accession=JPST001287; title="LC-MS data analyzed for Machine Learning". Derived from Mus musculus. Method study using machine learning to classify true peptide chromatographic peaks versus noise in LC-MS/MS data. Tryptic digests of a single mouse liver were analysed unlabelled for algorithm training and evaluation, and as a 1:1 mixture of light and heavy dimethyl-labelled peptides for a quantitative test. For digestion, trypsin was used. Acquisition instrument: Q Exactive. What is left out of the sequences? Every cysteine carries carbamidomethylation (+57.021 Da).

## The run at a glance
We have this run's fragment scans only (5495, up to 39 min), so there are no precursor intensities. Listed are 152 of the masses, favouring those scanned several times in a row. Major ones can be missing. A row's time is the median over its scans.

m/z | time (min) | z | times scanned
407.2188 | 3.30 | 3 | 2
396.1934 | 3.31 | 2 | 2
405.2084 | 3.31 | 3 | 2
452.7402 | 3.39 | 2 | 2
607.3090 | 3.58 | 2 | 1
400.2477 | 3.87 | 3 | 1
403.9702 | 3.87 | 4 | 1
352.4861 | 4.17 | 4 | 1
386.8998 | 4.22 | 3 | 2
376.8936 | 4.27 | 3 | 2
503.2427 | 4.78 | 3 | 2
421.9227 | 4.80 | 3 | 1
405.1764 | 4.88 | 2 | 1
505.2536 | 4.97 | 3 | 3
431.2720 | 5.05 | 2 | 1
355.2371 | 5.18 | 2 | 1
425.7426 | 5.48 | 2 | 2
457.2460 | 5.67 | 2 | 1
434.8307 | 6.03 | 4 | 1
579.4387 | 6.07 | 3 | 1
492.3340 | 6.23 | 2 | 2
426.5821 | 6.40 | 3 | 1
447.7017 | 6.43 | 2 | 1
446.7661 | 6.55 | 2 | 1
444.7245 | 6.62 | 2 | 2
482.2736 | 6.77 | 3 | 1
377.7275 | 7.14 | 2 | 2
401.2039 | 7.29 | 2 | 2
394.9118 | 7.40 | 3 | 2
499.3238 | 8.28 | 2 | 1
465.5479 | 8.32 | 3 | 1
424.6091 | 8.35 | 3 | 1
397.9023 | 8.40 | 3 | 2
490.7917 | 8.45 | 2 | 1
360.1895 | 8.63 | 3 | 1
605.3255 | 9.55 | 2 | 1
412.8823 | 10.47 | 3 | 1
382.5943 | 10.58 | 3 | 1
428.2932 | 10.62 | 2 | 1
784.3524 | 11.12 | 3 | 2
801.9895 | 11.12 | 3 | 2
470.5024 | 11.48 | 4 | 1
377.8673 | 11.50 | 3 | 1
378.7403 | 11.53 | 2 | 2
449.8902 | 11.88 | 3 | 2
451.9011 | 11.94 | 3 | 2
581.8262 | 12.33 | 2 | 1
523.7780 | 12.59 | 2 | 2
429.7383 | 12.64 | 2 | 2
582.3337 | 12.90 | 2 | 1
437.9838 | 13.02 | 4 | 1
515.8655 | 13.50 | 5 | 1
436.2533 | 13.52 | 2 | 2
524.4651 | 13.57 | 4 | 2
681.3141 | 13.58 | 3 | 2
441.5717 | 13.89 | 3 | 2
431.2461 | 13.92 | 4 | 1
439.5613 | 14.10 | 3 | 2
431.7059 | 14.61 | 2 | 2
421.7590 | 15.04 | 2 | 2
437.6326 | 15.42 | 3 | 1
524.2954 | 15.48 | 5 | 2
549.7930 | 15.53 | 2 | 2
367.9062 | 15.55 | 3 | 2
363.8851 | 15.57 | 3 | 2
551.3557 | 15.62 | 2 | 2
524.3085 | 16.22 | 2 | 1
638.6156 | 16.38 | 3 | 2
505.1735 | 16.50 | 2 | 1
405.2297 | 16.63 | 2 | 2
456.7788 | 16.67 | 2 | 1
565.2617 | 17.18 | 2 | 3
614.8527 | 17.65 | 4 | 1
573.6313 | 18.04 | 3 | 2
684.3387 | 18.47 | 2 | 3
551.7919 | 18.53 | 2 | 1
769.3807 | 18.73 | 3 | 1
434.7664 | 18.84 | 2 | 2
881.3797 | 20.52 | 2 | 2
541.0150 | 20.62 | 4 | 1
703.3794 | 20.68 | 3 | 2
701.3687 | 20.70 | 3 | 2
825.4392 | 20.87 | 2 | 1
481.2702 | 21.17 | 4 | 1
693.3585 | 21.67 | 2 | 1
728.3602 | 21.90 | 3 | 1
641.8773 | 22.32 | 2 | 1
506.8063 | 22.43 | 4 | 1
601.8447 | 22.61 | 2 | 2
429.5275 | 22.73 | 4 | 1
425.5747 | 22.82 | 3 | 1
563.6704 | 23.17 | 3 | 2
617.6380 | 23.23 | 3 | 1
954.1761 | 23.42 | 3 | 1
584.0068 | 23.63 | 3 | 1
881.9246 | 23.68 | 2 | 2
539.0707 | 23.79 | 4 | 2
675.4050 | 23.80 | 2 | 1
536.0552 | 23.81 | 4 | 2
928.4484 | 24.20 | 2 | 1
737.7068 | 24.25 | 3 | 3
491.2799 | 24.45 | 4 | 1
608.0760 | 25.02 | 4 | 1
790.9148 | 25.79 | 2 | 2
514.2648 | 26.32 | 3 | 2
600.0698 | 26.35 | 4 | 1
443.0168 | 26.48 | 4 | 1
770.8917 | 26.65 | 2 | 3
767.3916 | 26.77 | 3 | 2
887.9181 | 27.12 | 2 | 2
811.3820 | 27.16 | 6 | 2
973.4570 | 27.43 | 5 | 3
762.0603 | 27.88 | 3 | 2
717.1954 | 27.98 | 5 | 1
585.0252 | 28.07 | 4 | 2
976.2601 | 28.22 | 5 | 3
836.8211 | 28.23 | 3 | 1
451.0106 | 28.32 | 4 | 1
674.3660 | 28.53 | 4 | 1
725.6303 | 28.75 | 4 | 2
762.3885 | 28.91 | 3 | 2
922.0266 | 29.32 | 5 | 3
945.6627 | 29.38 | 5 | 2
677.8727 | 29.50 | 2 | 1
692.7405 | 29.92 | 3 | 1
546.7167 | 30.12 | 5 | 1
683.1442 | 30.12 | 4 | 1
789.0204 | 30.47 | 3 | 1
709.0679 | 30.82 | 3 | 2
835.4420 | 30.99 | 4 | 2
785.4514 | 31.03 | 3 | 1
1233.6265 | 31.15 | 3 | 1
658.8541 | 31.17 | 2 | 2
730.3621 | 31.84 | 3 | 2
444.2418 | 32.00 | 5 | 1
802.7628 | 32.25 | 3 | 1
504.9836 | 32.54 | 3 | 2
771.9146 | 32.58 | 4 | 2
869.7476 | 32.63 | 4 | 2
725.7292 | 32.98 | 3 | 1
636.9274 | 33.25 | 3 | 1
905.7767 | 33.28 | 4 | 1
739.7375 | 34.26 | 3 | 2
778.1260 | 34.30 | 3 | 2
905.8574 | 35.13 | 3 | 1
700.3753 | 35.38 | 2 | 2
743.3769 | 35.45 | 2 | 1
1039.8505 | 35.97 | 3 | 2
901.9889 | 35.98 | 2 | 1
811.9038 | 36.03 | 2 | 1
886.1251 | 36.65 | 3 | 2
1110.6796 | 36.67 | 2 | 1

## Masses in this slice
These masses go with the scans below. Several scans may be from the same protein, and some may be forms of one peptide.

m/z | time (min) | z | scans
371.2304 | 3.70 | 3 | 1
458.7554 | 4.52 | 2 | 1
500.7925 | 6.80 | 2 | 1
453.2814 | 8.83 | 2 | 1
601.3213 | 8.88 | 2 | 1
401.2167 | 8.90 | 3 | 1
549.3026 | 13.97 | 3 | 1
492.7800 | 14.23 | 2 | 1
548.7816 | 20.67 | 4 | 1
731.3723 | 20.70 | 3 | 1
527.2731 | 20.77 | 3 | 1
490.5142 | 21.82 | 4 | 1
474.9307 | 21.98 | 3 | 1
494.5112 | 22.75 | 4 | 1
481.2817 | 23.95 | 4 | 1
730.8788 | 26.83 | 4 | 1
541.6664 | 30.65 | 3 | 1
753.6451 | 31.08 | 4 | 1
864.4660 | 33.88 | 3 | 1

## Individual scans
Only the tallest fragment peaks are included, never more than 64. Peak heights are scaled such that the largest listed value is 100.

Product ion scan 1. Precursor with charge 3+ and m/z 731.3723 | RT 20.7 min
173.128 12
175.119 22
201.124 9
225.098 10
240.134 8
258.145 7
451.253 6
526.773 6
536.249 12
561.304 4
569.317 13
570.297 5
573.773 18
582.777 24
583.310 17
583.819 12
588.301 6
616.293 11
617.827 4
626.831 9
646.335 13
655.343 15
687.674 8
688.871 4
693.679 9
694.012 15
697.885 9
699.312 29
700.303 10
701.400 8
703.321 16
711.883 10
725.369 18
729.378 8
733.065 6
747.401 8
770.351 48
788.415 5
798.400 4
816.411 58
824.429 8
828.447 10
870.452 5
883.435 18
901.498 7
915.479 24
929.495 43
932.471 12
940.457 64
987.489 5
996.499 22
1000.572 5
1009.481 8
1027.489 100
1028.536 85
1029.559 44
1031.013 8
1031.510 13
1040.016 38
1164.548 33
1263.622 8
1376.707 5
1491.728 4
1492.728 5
Explained peaks: 175.119 y1 | 536.249 y4 | 699.312 y5 | 770.351 y6 | 883.435 y7 | 940.457 y8 | 1027.489 y9 | 1164.548 y10 | 582.777 y10²⁺ | 1263.622 y11 | 1376.707 y12 | 1491.728 y13 | 824.429 y14²⁺ | 932.471 y16²⁺ | 996.499 y18²⁺ | 1040.016 y19²⁺ | 693.679 y19³⁺ | 201.124 b2 | 258.145 b3 | 816.411 b8 | 929.495 b9 | 583.310 b11²⁺ | 626.831 b12²⁺ | 655.343 b13²⁺ | 711.883 b14²⁺ | 747.401 b15²⁺ | 573.773 y10-H2O²⁺ | 987.489 y18-H2O²⁺ | 1031.013 y19-H2O²⁺ | 240.134 b3-H2O | 798.400 b8-H2O | 617.827 b12-H2O²⁺ | 646.335 b13-H2O²⁺ | 870.452 b17-H2O²⁺ | 173.128 a2 | 788.415 a8 | 901.498 a9 | 725.369 p-H2O³⁺ | 225.098 int. HS | 694.012 y19³⁺ isotope | 1031.510 y19-H2O²⁺ isotope | 1492.728 y13 isotope
Best hit: ISGASEK(me2)DIVHSGLAYTMER (confidence 90%)
Source protein: Glutamate dehydrogenase 1, mitochondrial (Glud1, P26443)

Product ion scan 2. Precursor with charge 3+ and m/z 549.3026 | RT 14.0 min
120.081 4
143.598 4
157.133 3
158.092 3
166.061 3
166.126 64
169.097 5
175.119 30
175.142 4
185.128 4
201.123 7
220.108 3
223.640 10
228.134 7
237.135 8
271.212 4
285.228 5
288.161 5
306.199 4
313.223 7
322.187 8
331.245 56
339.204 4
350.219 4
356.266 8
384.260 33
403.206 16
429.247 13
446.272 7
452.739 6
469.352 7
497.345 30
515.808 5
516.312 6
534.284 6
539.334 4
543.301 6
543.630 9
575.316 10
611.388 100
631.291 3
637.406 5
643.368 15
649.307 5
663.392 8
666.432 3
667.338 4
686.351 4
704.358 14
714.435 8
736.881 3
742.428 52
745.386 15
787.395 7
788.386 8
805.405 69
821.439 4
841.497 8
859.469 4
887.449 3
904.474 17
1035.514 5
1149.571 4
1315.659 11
Explained peaks: 175.119 y1 | 331.245 y2 | 166.126 y2²⁺ | 446.272 y3 | 223.640 y3²⁺ | 575.316 y4 | 288.161 y4²⁺ | 704.358 y5 | 805.405 y6 | 403.206 y6²⁺ | 904.474 y7 | 452.739 y7²⁺ | 1035.514 y8 | 667.338 y11²⁺ | 745.386 y13²⁺ | 313.223 b3 | 384.260 b4 | 497.345 b5 | 611.388 b6 | 306.199 b6²⁺ | 742.428 b7 | 841.497 b8 | 1315.659 b12 | 158.092 y1-NH3 | 429.247 y3-NH3 | 686.351 y5-H2O | 787.395 y6-H2O | 788.386 y6-NH3 | 887.449 y7-NH3 | 736.881 y13-NH3²⁺ | 285.228 a3 | 356.266 a4 | 469.352 a5 | 714.435 a7 | 543.301 p-H2O³⁺ | 543.630 p-NH3³⁺ | 157.133 int. AI-CO | 185.128 int. AI | 201.123 int. VT | 228.134 int. IN
Best hit: K(me2)GVAINMVTEEDK(me2)R (confidence 80%); or (me2)-KGVAINMVTEEDK(me2)R (confidence 10%)
Source protein: Eukaryotic initiation factor 4A-I (Eif4a1, P60843)

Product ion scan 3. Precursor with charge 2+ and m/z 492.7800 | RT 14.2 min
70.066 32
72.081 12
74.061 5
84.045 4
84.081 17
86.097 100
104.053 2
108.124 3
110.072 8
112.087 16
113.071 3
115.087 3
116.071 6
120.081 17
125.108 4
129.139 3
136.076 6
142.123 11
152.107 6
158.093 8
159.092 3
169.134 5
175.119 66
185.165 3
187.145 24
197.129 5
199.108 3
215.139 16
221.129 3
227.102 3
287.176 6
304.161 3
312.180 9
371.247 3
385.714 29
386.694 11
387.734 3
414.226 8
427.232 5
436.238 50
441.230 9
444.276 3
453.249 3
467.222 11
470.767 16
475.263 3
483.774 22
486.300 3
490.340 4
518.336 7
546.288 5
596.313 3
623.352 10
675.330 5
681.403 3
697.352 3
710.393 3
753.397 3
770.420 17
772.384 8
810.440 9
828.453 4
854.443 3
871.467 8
Explained peaks: 175.119 y1 | 304.161 y2 | 467.222 y3 | 623.352 y4 | 312.180 y4²⁺ | 770.420 y5 | 385.714 y5²⁺ | 871.467 y6 | 436.238 y6²⁺ | 215.139 b2 | 518.336 b4 | 681.403 b5 | 810.440 b6 | 158.093 y1-NH3 | 753.397 y5-NH3 | 854.443 y6-NH3 | 427.232 y6-H2O²⁺ | 197.129 b2-H2O | 187.145 a2 | 490.340 a4 | 483.774 p-H2O²⁺ | 596.313 int. FK(me2)YE | 74.061 immonium T | 84.045 immonium E-H2O | 86.097 immonium L/I | 112.087 immonium R-NH3 | 120.081 immonium F | 136.076 immonium Y
Best hit: LTFK(me2)YER (confidence 90%)
Source protein: Glutamate dehydrogenase 1, mitochondrial (Glud1, P26443)

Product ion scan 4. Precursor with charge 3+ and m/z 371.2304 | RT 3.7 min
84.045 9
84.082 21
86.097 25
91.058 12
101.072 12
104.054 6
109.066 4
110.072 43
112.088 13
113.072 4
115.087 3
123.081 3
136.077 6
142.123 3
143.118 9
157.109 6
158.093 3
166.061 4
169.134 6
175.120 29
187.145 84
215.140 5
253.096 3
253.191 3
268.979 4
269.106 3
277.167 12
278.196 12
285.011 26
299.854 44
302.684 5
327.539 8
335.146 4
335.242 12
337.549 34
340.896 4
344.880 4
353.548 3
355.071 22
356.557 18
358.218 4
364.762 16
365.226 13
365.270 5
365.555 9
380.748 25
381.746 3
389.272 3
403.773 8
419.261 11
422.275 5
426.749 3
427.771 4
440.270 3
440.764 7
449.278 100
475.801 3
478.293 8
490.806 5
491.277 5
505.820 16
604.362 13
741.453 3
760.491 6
Explained peaks: 175.120 y1 | 491.277 y3 | 604.362 y4 | 302.684 y4²⁺ | 760.491 y5 | 380.748 y5²⁺ | 449.278 y6²⁺ | 299.854 y6³⁺ | 505.820 y7²⁺ | 337.549 y7³⁺ | 215.140 b2 | 389.272 b6²⁺ | 157.109 y1-H2O | 158.093 y1-NH3 | 440.764 y6-NH3²⁺ | 187.145 a2 | 365.226 p-H2O³⁺ | 365.555 p-NH3³⁺ | 86.097 immonium L/I | 110.072 immonium H | 112.088 immonium R-NH3
Best hit: TLHK(me2)IK(me2)CR (confidence 90%)
Source protein: START domain-containing protein 10 (Stard10, Q9JMD3)

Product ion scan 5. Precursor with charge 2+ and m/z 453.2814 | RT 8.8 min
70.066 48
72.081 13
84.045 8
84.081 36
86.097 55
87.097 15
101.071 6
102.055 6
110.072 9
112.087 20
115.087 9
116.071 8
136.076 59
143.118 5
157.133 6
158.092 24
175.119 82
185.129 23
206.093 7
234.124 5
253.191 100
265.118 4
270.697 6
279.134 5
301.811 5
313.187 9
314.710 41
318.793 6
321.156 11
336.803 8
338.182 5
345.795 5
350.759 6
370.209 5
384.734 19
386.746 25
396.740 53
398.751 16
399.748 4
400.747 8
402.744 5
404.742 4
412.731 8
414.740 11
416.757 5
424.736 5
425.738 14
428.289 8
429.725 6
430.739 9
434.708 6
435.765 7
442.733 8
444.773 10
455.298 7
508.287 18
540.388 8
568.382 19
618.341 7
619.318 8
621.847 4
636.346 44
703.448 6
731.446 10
Explained peaks: 175.119 y1 | 338.182 y2 | 508.287 y4 | 636.346 y5 | 396.740 y6²⁺ | 455.298 b4 | 568.382 b5 | 731.446 b6 | 158.092 y1-NH3 | 321.156 y2-NH3 | 619.318 y5-NH3 | 253.191 b2-NH3 | 540.388 a5 | 703.448 a6 | 444.773 p-NH3²⁺ | 84.045 immonium Q-NH3 | 86.097 immonium L/I | 101.071 immonium Q | 112.087 immonium R-NH3 | 136.076 immonium Y
Best hit: LK(me2)QGLYR (confidence 90%)
Source protein: ATP-citrate synthase (Acly, Q91V92)

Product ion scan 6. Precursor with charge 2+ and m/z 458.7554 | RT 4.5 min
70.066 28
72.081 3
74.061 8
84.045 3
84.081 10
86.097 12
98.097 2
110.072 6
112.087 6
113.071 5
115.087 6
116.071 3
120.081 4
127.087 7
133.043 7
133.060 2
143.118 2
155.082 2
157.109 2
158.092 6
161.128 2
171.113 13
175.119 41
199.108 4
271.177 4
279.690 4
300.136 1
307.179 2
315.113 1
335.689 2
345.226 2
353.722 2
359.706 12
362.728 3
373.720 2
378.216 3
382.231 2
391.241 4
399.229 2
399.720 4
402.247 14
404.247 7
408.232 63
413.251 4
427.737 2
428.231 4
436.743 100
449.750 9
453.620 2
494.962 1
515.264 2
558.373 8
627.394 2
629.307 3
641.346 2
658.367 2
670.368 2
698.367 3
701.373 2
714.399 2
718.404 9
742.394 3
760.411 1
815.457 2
Explained peaks: 175.119 y1 | 345.226 y3 | 402.247 y4 | 558.373 y5 | 279.690 y5²⁺ | 718.404 y6 | 359.706 y6²⁺ | 815.457 y7 | 408.232 y7²⁺ | 199.108 b2 | 515.264 b4 | 629.307 b6 | 742.394 b7 | 157.109 y1-H2O | 158.092 y1-NH3 | 271.177 y2-NH3 | 701.373 y6-NH3 | 399.720 y7-NH3²⁺ | 74.061 a1 | 171.113 a2 | 714.399 a7 | 449.750 p-H2O²⁺ | 641.346 int. PCK(me2)GGI | 70.066 immonium P | 86.097 immonium L/I | 112.087 immonium R-NH3 | 133.043 immonium C(cam)
Best hit: TPCK(me2)GGIR (confidence 90%)
Source protein: Glutamate dehydrogenase 1, mitochondrial (Glud1, P26443)

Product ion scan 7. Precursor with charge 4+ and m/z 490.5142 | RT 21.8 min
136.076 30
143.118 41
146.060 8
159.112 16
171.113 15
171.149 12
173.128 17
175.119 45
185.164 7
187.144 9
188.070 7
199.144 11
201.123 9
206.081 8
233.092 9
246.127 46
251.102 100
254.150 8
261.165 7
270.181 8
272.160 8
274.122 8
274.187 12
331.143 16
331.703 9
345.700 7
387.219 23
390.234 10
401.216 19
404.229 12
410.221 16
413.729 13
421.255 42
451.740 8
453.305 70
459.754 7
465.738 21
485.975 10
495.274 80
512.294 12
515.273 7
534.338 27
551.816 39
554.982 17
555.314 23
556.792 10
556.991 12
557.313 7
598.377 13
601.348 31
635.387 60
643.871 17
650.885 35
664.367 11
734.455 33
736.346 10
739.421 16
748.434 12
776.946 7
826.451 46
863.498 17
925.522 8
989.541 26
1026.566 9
Explained peaks: 175.119 y1 | 274.187 y2 | 421.255 y3 | 534.338 y4 | 635.387 y5 | 734.455 y6 | 863.498 y7 | 748.434 y12²⁺ | 776.946 y13²⁺ | 404.229 y3-NH3 | 556.792 y9-NH3²⁺ | 251.102 a2 | 136.076 immonium Y
Best hit: DYQGPLK(me2)EHEVTIFVR (confidence 80%)
Source protein: ATP-citrate synthase (Acly, Q91V92), if the peptide is right

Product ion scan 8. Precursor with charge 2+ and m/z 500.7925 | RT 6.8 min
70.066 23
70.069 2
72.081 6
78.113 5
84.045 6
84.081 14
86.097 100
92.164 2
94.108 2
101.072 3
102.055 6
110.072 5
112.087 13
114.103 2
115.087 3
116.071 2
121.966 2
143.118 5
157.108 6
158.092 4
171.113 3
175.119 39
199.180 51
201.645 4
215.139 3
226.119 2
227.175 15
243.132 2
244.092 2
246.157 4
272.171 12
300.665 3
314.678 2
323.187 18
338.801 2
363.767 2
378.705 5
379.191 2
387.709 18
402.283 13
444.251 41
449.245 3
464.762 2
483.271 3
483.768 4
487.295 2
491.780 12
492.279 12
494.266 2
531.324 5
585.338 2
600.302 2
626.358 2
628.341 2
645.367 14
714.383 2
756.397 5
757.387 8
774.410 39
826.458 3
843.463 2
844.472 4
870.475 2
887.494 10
Explained peaks: 175.119 y1 | 246.157 y2 | 402.283 y3 | 531.324 y4 | 645.367 y5 | 323.187 y5²⁺ | 774.410 y6 | 387.709 y6²⁺ | 887.494 y7 | 444.251 y7²⁺ | 227.175 b2 | 157.108 y1-H2O | 158.092 y1-NH3 | 628.341 y5-NH3 | 314.678 y5-NH3²⁺ | 756.397 y6-H2O | 757.387 y6-NH3 | 378.705 y6-H2O²⁺ | 870.475 y7-NH3 | 199.180 a2 | 492.279 p-NH3²⁺ | 215.139 int. LE-CO | 243.132 int. LE | 244.092 int. EN | 84.045 immonium E-H2O | 86.097 immonium L/I | 102.055 immonium E | 112.087 immonium R-NH3
Best hit: LLENEK(me2)AR (confidence 90%)
Source protein: 3-ketoacyl-CoA thiolase B, peroxisomal (Acaa1b, Q8VCH0)

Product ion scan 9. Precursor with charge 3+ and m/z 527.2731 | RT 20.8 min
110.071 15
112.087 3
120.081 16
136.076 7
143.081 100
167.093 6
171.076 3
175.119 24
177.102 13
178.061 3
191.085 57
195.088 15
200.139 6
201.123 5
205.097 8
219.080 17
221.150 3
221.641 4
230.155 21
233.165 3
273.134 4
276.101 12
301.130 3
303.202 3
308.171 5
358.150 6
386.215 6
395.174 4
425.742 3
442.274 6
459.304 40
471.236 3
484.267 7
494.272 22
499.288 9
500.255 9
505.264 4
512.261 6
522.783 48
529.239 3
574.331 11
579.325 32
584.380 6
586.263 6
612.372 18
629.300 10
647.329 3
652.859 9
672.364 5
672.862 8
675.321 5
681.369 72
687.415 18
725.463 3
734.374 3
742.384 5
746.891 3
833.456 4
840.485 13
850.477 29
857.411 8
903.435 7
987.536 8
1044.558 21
Explained peaks: 175.119 y1 | 459.304 y3 | 230.155 y3²⁺ | 574.331 y4 | 687.415 y5 | 850.477 y6 | 425.742 y6²⁺ | 987.536 y7 | 494.272 y7²⁺ | 1044.558 y8 | 522.783 y8²⁺ | 579.325 y9²⁺ | 652.859 y10²⁺ | 681.369 y11²⁺ | 746.891 y12²⁺ | 219.080 b2 | 276.101 b3 | 442.274 y3-NH3 | 221.641 y3-NH3²⁺ | 833.456 y6-NH3 | 672.364 y11-H2O²⁺ | 672.862 y11-NH3²⁺ | 191.085 a2 | 167.093 int. GH-CO | 177.102 int. GF-CO | 195.088 int. GH | 205.097 int. GF | 273.134 int. HY-CO | 301.130 int. HY | 308.171 int. IGH | 358.150 int. GHY | 471.236 int. IGHY | 529.239 int. HYLD | 110.071 immonium H | 112.087 immonium R-NH3 | 120.081 immonium F | 136.076 immonium Y
Best hit: SMGFIGHYLDQK(me2)R (confidence 90%)
Source protein: ATP-citrate synthase (Acly, Q91V92)

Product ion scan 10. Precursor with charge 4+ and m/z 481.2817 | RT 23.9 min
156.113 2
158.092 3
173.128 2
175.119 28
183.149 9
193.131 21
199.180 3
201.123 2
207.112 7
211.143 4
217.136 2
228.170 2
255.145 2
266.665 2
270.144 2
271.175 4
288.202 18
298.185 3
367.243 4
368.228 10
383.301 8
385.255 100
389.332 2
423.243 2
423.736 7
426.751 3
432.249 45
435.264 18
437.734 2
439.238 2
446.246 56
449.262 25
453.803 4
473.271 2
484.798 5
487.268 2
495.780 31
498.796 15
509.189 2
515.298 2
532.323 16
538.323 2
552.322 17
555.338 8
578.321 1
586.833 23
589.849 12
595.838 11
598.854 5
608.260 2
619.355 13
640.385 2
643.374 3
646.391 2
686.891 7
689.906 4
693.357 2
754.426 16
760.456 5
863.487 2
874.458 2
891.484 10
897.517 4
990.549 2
Explained peaks: 175.119 y1 | 288.202 y2 | 385.255 y3 | 193.131 y3²⁺ | 532.323 y4 | 266.665 y4²⁺ | 619.355 y5 | 383.301 b3 | 640.385 b5 | 754.426 b6 | 891.484 b7 | 446.246 b7²⁺ | 990.549 b8 | 495.780 b8²⁺ | 552.322 b9²⁺ | 595.838 b10²⁺ | 158.092 y1-NH3 | 271.175 y2-NH3 | 367.243 y3-H2O | 368.228 y3-NH3 | 515.298 y4-NH3 | 183.149 b3-H2O²⁺ | 874.458 b7-NH3 | 437.734 b7-NH3²⁺ | 487.268 b8-NH3²⁺ | 586.833 b10-H2O²⁺ | 643.374 b11-H2O²⁺ | 686.891 b12-H2O²⁺ | 199.180 a2 | 863.487 a7 | 173.128 int. LS-CO | 201.123 int. LS | 211.143 int. PI | 509.189 int. PCNH | 608.260 int. PCNHV
Best hit: IIK(me2)PCNHVLSLSFPIR (confidence 85%)
Source protein: Glutamate dehydrogenase 1, mitochondrial (Glud1, P26443)

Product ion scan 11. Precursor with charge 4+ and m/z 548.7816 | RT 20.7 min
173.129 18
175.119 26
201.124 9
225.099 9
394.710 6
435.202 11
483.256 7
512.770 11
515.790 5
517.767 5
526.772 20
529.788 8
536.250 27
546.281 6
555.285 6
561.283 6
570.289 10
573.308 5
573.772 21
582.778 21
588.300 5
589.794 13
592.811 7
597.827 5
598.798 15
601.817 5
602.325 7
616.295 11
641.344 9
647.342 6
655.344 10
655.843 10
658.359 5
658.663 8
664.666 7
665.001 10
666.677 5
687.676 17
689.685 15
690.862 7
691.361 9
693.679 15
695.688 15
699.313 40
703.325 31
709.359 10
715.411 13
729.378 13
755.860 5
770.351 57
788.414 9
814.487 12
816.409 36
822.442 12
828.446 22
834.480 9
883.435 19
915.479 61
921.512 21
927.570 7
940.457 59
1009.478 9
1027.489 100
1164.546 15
The same neutral mass as scan 1, in a different charge state and at about the same time. Recurring here: that scan's y5, y6, y7, y8, y9, y10, y10²⁺ and y19³⁺.
Explained peaks: 175.119 y1 | 435.202 y3 | 536.250 y4 | 699.313 y5 | 770.351 y6 | 883.435 y7 | 940.457 y8 | 1027.489 y9 | 1164.546 y10 | 582.778 y10²⁺ | 664.666 y18³⁺ | 693.679 y19³⁺ | 201.124 b2 | 816.409 b8 | 655.344 b13²⁺ | 1009.478 y9-H2O | 573.772 y10-H2O²⁺ | 173.129 a2 | 788.414 a8 | 225.099 int. HS | 655.843 b13²⁺ isotope | 665.001 y18³⁺ isotope
Best hit: ISGASEK(me2)DIVHSGLAYTMER (confidence 75%)
Source protein: Glutamate dehydrogenase 1, mitochondrial (Glud1, P26443), if the peptide is right

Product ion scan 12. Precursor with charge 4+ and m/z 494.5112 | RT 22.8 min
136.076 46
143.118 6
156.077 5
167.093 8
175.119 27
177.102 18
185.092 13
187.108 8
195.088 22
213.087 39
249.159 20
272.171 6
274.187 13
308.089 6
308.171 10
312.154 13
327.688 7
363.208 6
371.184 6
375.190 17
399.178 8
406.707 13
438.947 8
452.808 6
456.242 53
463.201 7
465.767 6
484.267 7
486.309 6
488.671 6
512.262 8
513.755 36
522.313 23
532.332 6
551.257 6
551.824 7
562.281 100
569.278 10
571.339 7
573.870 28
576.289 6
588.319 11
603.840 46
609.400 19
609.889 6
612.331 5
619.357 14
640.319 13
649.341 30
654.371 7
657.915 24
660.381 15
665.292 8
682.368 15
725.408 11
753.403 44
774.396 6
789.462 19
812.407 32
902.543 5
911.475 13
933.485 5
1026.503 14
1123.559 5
Explained peaks: 175.119 y1 | 649.341 y5 | 812.407 y6 | 406.707 y6²⁺ | 911.475 y7 | 456.242 y7²⁺ | 1026.503 y8 | 513.755 y8²⁺ | 1123.559 y9 | 562.281 y9²⁺ | 375.190 y9³⁺ | 399.178 b4 | 512.262 b5 | 569.278 b6 | 682.368 b7 | 753.403 b8 | 177.102 a2 | 371.184 a4 | 484.267 a5 | 654.371 a7 | 725.408 a8 | 167.093 int. GH-CO | 185.092 int. PD-CO | 195.088 int. GH | 213.087 int. PD | 308.171 int. GHI | 312.154 int. VPD | 136.076 immonium Y
Best hit: GFGHIGIAVPDVYSACK(me2)R (confidence 85%)
Source protein: Lactoylglutathione lyase (Glo1, Q9CPU0)

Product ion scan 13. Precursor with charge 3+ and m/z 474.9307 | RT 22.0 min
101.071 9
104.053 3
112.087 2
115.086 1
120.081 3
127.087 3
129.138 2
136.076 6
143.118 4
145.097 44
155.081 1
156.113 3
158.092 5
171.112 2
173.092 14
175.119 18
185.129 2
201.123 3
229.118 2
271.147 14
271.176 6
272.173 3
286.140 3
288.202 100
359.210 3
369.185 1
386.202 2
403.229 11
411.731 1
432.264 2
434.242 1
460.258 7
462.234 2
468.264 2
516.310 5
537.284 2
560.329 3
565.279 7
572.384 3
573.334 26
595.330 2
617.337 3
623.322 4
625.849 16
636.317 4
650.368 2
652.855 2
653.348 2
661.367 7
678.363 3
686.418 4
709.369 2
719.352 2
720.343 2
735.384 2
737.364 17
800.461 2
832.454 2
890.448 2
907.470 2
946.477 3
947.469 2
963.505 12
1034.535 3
Explained peaks: 175.119 y1 | 288.202 y2 | 403.229 y3 | 516.310 y4 | 573.334 y5 | 686.418 y6 | 800.461 y7 | 560.329 y9²⁺ | 625.849 y10²⁺ | 661.367 y11²⁺ | 173.092 b2 | 460.258 b4 | 623.322 b5 | 737.364 b6 | 369.185 b6²⁺ | 907.470 b8 | 158.092 y1-NH3 | 271.176 y2-NH3 | 386.202 y3-NH3 | 617.337 y10-NH3²⁺ | 652.855 y11-NH3²⁺ | 155.081 b2-H2O | 719.352 b6-H2O | 720.343 b6-NH3 | 890.448 b8-NH3 | 145.097 a2 | 432.264 a4 | 595.330 a5 | 709.369 a6 | 143.118 int. LG-CO | 171.112 int. LG | 201.123 int. LD-CO | 229.118 int. LD | 286.140 int. GLD | 359.210 int. AMK(me2) | 434.242 int. K(me2)YN | 565.279 int. MK(me2)YN | 104.053 immonium M | 112.087 immonium R-NH3 | 136.076 immonium Y
Best hit: TAMK(me2)YNLGLDLR (confidence 90%)
Source protein: Glutamate dehydrogenase 1, mitochondrial (Glud1, P26443)

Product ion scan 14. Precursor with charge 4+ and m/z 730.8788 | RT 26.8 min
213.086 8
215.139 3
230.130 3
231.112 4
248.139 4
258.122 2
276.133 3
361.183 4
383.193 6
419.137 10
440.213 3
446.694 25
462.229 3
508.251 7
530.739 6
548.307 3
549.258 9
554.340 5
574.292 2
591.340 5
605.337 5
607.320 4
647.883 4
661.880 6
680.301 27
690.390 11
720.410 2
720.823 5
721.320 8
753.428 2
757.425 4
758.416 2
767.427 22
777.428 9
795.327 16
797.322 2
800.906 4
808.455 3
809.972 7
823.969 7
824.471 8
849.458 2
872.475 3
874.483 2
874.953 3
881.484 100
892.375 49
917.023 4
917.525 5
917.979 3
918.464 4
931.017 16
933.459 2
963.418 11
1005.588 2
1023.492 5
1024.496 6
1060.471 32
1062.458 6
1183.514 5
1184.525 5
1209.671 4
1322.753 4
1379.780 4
Explained peaks: 361.183 y3 | 462.229 y4 | 549.258 y5 | 680.301 y6 | 795.327 y7 | 892.375 y8 | 446.694 y8²⁺ | 963.418 y9 | 1060.471 y10 | 530.739 y10²⁺ | 849.458 b7 | 1209.671 b10 | 605.337 b10²⁺ | 1322.753 b11 | 661.880 b11²⁺ | 1379.780 b12 | 690.390 b12²⁺ | 767.427 b14²⁺ | 823.969 b15²⁺ | 881.484 b16²⁺ | 931.017 b17²⁺ | 231.112 b2-H2O | 758.416 b14-H2O²⁺ | 872.475 b16-H2O²⁺ | 213.086 int. PD | 383.193 int. PGID | 824.471 b15²⁺ isotope
Best hit: FTMELAK(me2)K(me2)GFIGPGIDVPAPDMSTGER (confidence 80%)
Source protein: Glutamate dehydrogenase 1, mitochondrial (Glud1, P26443), if the peptide is right

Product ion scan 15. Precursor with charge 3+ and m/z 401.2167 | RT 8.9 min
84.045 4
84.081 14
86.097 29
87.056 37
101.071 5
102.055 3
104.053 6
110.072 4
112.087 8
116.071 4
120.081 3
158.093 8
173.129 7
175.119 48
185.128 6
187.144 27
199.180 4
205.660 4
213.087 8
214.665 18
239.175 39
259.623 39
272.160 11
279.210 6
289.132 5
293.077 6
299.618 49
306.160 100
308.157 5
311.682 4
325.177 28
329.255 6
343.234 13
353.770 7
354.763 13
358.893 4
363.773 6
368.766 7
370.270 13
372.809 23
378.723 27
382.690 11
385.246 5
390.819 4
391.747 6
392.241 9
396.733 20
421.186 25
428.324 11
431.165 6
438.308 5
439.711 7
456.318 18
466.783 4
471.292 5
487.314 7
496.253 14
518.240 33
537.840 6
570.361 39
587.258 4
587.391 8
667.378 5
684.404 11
Explained peaks: 175.119 y1 | 306.160 y2 | 421.186 y3 | 518.240 y4 | 259.623 y4²⁺ | 343.234 b3 | 456.318 b4 | 570.361 b5 | 684.404 b6 | 158.093 y1-NH3 | 289.132 y2-NH3 | 239.175 b2-NH3 | 438.308 b4-H2O | 667.378 b6-NH3 | 428.324 a4 | 213.087 int. PD | 471.292 int. K(me2)SIN | 86.097 immonium L/I | 87.056 immonium N | 104.053 immonium M | 112.087 immonium R-NH3
Best hit: VK(me2)SINNPDMR (confidence 85%)
Source protein: ATP-citrate synthase (Acly, Q91V92)

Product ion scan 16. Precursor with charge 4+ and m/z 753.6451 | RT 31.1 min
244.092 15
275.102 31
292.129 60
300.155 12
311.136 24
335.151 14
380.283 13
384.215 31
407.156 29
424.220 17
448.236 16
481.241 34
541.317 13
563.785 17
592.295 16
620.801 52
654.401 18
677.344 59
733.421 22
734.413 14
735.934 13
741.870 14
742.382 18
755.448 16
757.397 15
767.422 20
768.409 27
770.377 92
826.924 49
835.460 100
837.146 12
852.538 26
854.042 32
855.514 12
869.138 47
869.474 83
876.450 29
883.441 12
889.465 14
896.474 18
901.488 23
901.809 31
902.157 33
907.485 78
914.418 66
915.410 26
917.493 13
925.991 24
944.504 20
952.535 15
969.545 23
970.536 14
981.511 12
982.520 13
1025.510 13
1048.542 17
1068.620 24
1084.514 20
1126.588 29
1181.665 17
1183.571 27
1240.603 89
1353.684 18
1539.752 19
Explained peaks: 335.151 y2 | 448.236 y3 | 767.422 y5 | 384.215 y5²⁺ | 896.474 y6 | 1025.510 y7 | 563.785 y8²⁺ | 1183.571 y9 | 592.295 y9²⁺ | 1240.603 y10 | 620.801 y10²⁺ | 1353.684 y11 | 677.344 y11²⁺ | 741.870 y12²⁺ | 1539.752 y13 | 770.377 y13²⁺ | 826.924 y14²⁺ | 876.450 y15²⁺ | 925.991 y16²⁺ | 982.520 y17²⁺ | 835.460 y22³⁺ | 869.138 y23³⁺ | 907.485 y24³⁺ | 292.129 b2 | 407.156 b3 | 275.102 b2-NH3 | 244.092 int. QD | 300.155 int. LGE | 541.317 int. PGVK(me2)M | 654.401 int. PGVK(me2)MI | 869.474 y23³⁺ isotope
Best hit: YQDTPGVK(me2)MIVVLGEIGGTEEYK(me2)ICR (confidence 80%)
Source protein: ATP-citrate synthase (Acly, Q91V92), if the peptide is right

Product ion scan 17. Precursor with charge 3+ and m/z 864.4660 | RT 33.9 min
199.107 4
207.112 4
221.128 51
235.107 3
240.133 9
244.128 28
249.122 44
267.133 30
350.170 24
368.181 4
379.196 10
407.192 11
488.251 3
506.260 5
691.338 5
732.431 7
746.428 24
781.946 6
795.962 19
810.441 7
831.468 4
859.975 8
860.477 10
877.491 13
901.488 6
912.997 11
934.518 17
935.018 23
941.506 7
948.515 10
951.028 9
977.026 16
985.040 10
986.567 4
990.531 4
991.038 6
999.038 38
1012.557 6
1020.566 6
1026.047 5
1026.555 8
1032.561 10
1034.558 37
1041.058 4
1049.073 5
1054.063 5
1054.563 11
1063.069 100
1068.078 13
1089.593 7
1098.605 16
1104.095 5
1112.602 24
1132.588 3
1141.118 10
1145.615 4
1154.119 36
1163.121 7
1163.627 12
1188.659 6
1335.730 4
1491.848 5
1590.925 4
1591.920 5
Explained peaks: 267.133 y2 | 368.181 y3 | 951.028 y16²⁺ | 244.128 b3 | 407.192 b4 | 506.260 b5 | 691.338 b7 | 1089.593 b10 | 1188.659 b11 | 1335.730 b12 | 1491.848 b13 | 746.428 b13²⁺ | 1590.925 b14 | 795.962 b14²⁺ | 877.491 b15²⁺ | 934.518 b16²⁺ | 999.038 b17²⁺ | 1034.558 b18²⁺ | 1063.069 b19²⁺ | 1112.602 b20²⁺ | 1163.121 b21²⁺ | 249.122 y2-H2O | 350.170 y3-H2O | 488.251 b5-H2O | 990.531 b17-NH3²⁺ | 1026.047 b18-NH3²⁺ | 1054.063 b19-H2O²⁺ | 1054.563 b19-NH3²⁺ | 1104.095 b20-NH3²⁺ | 1154.119 b21-H2O²⁺ | 379.196 a4 | 207.112 int. AY-CO | 235.107 int. AY | 935.018 b16²⁺ isotope | 991.038 b17-NH3²⁺ isotope | 1026.555 b18-NH3²⁺ isotope | 1163.627 b21²⁺ isotope | 1591.920 b14 isotope
Best hit: TAAYVNAIEK(me2)VFK(me2)VYNEAGVTFT (confidence 85%)
Source protein: Glutamate dehydrogenase 1, mitochondrial (Glud1, P26443)

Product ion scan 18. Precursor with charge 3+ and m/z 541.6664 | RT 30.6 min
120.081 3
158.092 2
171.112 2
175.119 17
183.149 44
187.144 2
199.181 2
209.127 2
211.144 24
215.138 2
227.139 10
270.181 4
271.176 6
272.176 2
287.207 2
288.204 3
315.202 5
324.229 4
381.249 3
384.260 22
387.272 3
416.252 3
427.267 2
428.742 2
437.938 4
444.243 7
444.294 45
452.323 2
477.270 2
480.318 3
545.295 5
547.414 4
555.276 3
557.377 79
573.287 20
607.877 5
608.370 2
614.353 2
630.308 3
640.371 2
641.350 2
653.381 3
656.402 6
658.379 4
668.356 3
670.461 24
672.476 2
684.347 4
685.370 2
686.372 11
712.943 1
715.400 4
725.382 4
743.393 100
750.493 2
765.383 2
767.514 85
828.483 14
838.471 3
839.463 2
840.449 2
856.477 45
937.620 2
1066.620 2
Explained peaks: 175.119 y1 | 288.204 y2 | 387.272 y3 | 444.294 y4 | 557.377 y5 | 670.461 y6 | 767.514 y7 | 384.260 y7²⁺ | 937.620 y9 | 315.202 b3 | 444.243 b4 | 573.287 b5 | 686.372 b6 | 743.393 b7 | 856.477 b8 | 428.742 b8²⁺ | 477.270 b9²⁺ | 1066.620 b10 | 158.092 y1-NH3 | 271.176 y2-NH3 | 427.267 y4-NH3 | 750.493 y7-NH3 | 227.139 b2-NH3 | 555.276 b5-H2O | 668.356 b6-H2O | 725.382 b7-H2O | 838.471 b8-H2O | 287.207 a3 | 416.252 a4 | 545.295 a5 | 658.379 a6 | 715.400 a7 | 828.483 a8 | 171.112 int. LG | 183.149 int. LP-CO | 211.144 int. LP | 270.181 int. LGV | 324.229 int. LPI | 381.249 int. LGLP | 480.318 int. PILGV
Best hit: SK(me2)AEELGLPILGVLR (confidence 85%)
Source protein: 3-ketoacyl-CoA thiolase B, peroxisomal (Acaa1b, Q8VCH0) (or a close relative)

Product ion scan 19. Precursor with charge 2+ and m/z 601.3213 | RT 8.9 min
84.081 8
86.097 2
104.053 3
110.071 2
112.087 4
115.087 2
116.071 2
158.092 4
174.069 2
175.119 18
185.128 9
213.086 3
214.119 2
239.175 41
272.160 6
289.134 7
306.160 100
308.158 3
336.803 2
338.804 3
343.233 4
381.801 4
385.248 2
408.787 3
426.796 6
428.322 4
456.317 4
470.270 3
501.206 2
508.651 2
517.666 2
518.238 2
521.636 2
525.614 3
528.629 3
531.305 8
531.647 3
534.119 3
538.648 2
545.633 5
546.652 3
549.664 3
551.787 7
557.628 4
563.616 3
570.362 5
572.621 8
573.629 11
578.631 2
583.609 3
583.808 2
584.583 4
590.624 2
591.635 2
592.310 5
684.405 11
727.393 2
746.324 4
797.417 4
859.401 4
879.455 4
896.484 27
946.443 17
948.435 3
The same neutral mass as scan 15, in a different charge state and at about the same time. The peaks in common include that scan's b3, b4, b5, b6, y1, y2 and y4.
Explained peaks: 175.119 y1 | 306.160 y2 | 518.238 y4 | 746.324 y6 | 859.401 y7 | 946.443 y8 | 551.787 y9²⁺ | 343.233 b3 | 456.317 b4 | 570.362 b5 | 684.405 b6 | 896.484 b8 | 158.092 y1-NH3 | 289.134 y2-NH3 | 239.175 b2-NH3 | 879.455 b8-NH3 | 428.322 a4 | 592.310 p-H2O²⁺ | 213.086 int. PD | 86.097 immonium L/I | 104.053 immonium M | 112.087 immonium R-NH3
Best hit: VK(me2)SINNPDMR (confidence 90%)
Source protein: ATP-citrate synthase (Acly, Q91V92)

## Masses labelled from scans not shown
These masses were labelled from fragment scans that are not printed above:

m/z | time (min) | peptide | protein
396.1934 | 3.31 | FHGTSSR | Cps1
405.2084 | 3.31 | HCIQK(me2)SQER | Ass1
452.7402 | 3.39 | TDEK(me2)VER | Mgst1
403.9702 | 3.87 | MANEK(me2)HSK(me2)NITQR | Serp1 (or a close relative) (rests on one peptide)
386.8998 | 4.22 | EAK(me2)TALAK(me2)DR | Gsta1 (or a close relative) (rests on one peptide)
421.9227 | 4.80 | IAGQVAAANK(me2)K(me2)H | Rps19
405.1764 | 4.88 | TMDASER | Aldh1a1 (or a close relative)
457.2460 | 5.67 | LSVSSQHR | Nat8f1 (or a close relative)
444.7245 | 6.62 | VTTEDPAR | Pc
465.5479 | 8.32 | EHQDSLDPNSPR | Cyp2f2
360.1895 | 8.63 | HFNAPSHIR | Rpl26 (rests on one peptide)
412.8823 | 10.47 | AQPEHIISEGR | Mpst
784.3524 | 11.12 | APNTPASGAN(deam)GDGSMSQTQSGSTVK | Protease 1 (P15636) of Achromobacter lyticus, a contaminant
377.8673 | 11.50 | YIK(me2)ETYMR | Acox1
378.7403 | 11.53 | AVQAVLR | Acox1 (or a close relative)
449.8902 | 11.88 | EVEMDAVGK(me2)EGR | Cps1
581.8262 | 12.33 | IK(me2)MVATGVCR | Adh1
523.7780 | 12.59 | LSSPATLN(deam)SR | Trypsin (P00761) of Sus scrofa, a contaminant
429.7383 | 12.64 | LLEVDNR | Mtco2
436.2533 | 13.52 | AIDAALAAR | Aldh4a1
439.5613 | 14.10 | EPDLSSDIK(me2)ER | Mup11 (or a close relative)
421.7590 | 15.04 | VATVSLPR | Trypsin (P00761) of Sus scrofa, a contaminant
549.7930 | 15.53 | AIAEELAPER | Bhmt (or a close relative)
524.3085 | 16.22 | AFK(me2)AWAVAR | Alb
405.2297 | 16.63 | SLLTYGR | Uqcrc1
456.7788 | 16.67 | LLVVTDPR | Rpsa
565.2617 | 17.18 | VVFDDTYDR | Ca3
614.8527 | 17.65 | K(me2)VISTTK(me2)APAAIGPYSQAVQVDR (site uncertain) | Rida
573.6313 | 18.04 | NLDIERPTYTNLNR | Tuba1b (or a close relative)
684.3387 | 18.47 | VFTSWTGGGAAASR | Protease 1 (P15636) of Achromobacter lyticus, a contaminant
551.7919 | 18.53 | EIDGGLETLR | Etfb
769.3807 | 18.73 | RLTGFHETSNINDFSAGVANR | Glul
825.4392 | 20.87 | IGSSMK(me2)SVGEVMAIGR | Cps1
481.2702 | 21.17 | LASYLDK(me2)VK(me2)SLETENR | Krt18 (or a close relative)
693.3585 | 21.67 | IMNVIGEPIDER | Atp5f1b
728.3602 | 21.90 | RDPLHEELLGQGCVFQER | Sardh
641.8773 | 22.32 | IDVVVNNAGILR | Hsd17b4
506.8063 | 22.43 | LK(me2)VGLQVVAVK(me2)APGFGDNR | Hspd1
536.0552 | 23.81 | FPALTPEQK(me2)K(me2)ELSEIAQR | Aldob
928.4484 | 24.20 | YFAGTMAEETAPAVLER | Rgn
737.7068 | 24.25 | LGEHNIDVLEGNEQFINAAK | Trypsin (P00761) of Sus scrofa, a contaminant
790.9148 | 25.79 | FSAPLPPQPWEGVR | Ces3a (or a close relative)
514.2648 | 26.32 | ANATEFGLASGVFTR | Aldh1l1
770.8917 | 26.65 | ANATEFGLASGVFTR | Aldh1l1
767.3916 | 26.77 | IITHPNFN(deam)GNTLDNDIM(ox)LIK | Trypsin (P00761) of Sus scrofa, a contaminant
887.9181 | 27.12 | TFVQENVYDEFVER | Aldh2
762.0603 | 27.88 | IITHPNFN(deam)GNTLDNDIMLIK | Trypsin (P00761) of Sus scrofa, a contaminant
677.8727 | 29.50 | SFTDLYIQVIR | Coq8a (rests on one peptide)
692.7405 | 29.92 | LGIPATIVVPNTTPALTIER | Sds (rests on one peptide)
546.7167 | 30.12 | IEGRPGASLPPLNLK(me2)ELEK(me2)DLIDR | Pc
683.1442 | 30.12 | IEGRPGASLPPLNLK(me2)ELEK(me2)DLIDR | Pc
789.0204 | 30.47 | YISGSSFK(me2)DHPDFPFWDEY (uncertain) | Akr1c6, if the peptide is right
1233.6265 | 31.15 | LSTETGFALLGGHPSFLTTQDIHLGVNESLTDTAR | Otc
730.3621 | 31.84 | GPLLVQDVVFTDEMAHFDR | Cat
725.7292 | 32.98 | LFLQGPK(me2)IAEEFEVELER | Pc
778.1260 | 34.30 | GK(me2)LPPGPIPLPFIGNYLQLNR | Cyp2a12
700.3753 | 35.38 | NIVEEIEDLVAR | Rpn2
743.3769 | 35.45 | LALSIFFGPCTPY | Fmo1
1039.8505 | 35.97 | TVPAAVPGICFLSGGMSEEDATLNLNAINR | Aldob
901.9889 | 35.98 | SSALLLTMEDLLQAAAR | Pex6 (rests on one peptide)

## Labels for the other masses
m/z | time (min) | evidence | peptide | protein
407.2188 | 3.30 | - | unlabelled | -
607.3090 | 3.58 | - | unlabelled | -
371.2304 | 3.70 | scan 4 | TLHK(me2)IK(me2)CR | Stard10
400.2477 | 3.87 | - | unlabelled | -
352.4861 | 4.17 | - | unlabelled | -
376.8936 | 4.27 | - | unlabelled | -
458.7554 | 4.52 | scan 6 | TPCK(me2)GGIR | Glud1
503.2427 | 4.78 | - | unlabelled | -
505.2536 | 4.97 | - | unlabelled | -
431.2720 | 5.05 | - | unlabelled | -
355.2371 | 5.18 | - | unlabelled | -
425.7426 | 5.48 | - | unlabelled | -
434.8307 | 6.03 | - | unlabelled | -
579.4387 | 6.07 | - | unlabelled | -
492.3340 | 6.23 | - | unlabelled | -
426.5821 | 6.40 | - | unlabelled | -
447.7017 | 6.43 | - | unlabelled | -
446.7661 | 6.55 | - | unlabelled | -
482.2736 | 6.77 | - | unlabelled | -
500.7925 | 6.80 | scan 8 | LLENEK(me2)AR | Acaa1b
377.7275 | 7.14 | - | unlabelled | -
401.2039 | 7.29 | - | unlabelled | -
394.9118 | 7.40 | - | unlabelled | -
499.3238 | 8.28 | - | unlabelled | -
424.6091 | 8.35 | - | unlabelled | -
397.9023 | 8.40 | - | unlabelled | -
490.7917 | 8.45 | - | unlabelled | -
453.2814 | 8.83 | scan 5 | LK(me2)QGLYR | Acly
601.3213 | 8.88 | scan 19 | VK(me2)SINNPDMR | Acly
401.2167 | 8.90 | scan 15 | VK(me2)SINNPDMR | Acly
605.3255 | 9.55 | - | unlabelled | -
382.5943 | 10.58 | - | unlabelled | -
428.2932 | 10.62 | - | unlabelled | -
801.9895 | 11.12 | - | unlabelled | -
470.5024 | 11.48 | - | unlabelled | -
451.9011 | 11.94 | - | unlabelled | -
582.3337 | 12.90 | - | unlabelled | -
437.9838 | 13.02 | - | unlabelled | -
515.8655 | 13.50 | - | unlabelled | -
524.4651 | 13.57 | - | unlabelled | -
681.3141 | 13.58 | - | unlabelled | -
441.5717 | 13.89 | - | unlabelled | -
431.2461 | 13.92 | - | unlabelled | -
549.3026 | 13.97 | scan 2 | K(me2)GVAINMVTEEDK(me2)R (site uncertain) | Eif4a1
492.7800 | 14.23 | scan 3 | LTFK(me2)YER | Glud1
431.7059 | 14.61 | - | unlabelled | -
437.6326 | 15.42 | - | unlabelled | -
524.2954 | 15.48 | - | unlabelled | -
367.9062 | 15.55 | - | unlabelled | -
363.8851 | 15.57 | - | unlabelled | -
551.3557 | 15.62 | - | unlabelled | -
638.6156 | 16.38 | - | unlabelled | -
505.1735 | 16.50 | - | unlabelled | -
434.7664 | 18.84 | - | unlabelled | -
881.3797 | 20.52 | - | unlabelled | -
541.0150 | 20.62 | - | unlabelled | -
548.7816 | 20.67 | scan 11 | ISGASEK(me2)DIVHSGLAYTMER (uncertain) | Glud1, if the peptide is right
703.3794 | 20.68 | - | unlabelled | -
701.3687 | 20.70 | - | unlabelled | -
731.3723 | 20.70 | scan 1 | ISGASEK(me2)DIVHSGLAYTMER | Glud1
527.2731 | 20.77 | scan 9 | SMGFIGHYLDQK(me2)R | Acly
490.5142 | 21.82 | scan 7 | DYQGPLK(me2)EHEVTIFVR (uncertain) | Acly, if the peptide is right
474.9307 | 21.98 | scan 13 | TAMK(me2)YNLGLDLR | Glud1
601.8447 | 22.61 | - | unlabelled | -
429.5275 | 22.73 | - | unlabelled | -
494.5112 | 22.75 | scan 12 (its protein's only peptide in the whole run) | GFGHIGIAVPDVYSACK(me2)R | Glo1 (rests on one peptide)
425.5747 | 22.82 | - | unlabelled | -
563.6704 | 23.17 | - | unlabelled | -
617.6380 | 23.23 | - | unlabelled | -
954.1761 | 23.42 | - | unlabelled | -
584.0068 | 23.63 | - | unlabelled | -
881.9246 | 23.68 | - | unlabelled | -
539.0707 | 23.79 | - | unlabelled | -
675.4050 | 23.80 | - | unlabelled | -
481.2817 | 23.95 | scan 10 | IIK(me2)PCNHVLSLSFPIR | Glud1
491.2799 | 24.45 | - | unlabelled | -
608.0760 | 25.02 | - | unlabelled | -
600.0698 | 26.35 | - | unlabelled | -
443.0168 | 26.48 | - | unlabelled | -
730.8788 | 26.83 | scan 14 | FTMELAK(me2)K(me2)GFIGPGIDVPAPDMSTGER (uncertain) | Glud1, if the peptide is right
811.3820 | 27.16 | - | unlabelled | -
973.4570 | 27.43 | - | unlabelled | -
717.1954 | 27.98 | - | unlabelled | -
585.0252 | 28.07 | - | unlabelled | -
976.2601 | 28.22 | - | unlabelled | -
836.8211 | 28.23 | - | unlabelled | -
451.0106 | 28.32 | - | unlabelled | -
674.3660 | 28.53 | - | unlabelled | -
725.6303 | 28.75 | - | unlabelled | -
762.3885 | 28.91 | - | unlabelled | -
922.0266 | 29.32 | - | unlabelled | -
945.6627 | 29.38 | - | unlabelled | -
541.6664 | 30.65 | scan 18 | SK(me2)AEELGLPILGVLR | Acaa1b (or a close relative)
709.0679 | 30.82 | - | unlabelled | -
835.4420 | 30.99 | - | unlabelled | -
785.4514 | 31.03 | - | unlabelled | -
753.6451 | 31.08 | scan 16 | YQDTPGVK(me2)MIVVLGEIGGTEEYK(me2)ICR (uncertain) | Acly, if the peptide is right
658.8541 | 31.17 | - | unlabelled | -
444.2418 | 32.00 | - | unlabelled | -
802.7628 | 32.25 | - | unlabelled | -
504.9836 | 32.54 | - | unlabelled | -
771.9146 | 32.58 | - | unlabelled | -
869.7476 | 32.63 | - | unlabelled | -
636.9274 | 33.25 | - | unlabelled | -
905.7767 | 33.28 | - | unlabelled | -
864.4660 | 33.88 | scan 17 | TAAYVNAIEK(me2)VFK(me2)VYNEAGVTFT | Glud1
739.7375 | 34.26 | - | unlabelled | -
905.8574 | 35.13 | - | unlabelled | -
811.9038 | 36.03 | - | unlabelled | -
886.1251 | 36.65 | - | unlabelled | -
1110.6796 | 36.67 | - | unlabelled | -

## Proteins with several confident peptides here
- Scans 1, 3, 6, 10, 13 and 17: 6 peptides of Glutamate dehydrogenase 1, mitochondrial (Glud1, P26443). These scans cover residues 108-123, 144-151, 454-460, 497-516 and 524-558 of its 558 residues. Scans 11 and 14 may belong here too.
- Scans 5, 9, 15 and 19: 3 peptides of ATP-citrate synthase (Acly, Q91V92). These scans cover residues 967-976 and 1056-1075 of its 1091 residues. Scans 7 and 16 may belong here too.
- Scans 8 and 18: 2 peptides of 3-ketoacyl-CoA thiolase B, peroxisomal (Acaa1b, Q8VCH0). These scans cover residues 168-175 and 291-305 of its 424 residues. 1 of the peptides could also come from a close relative.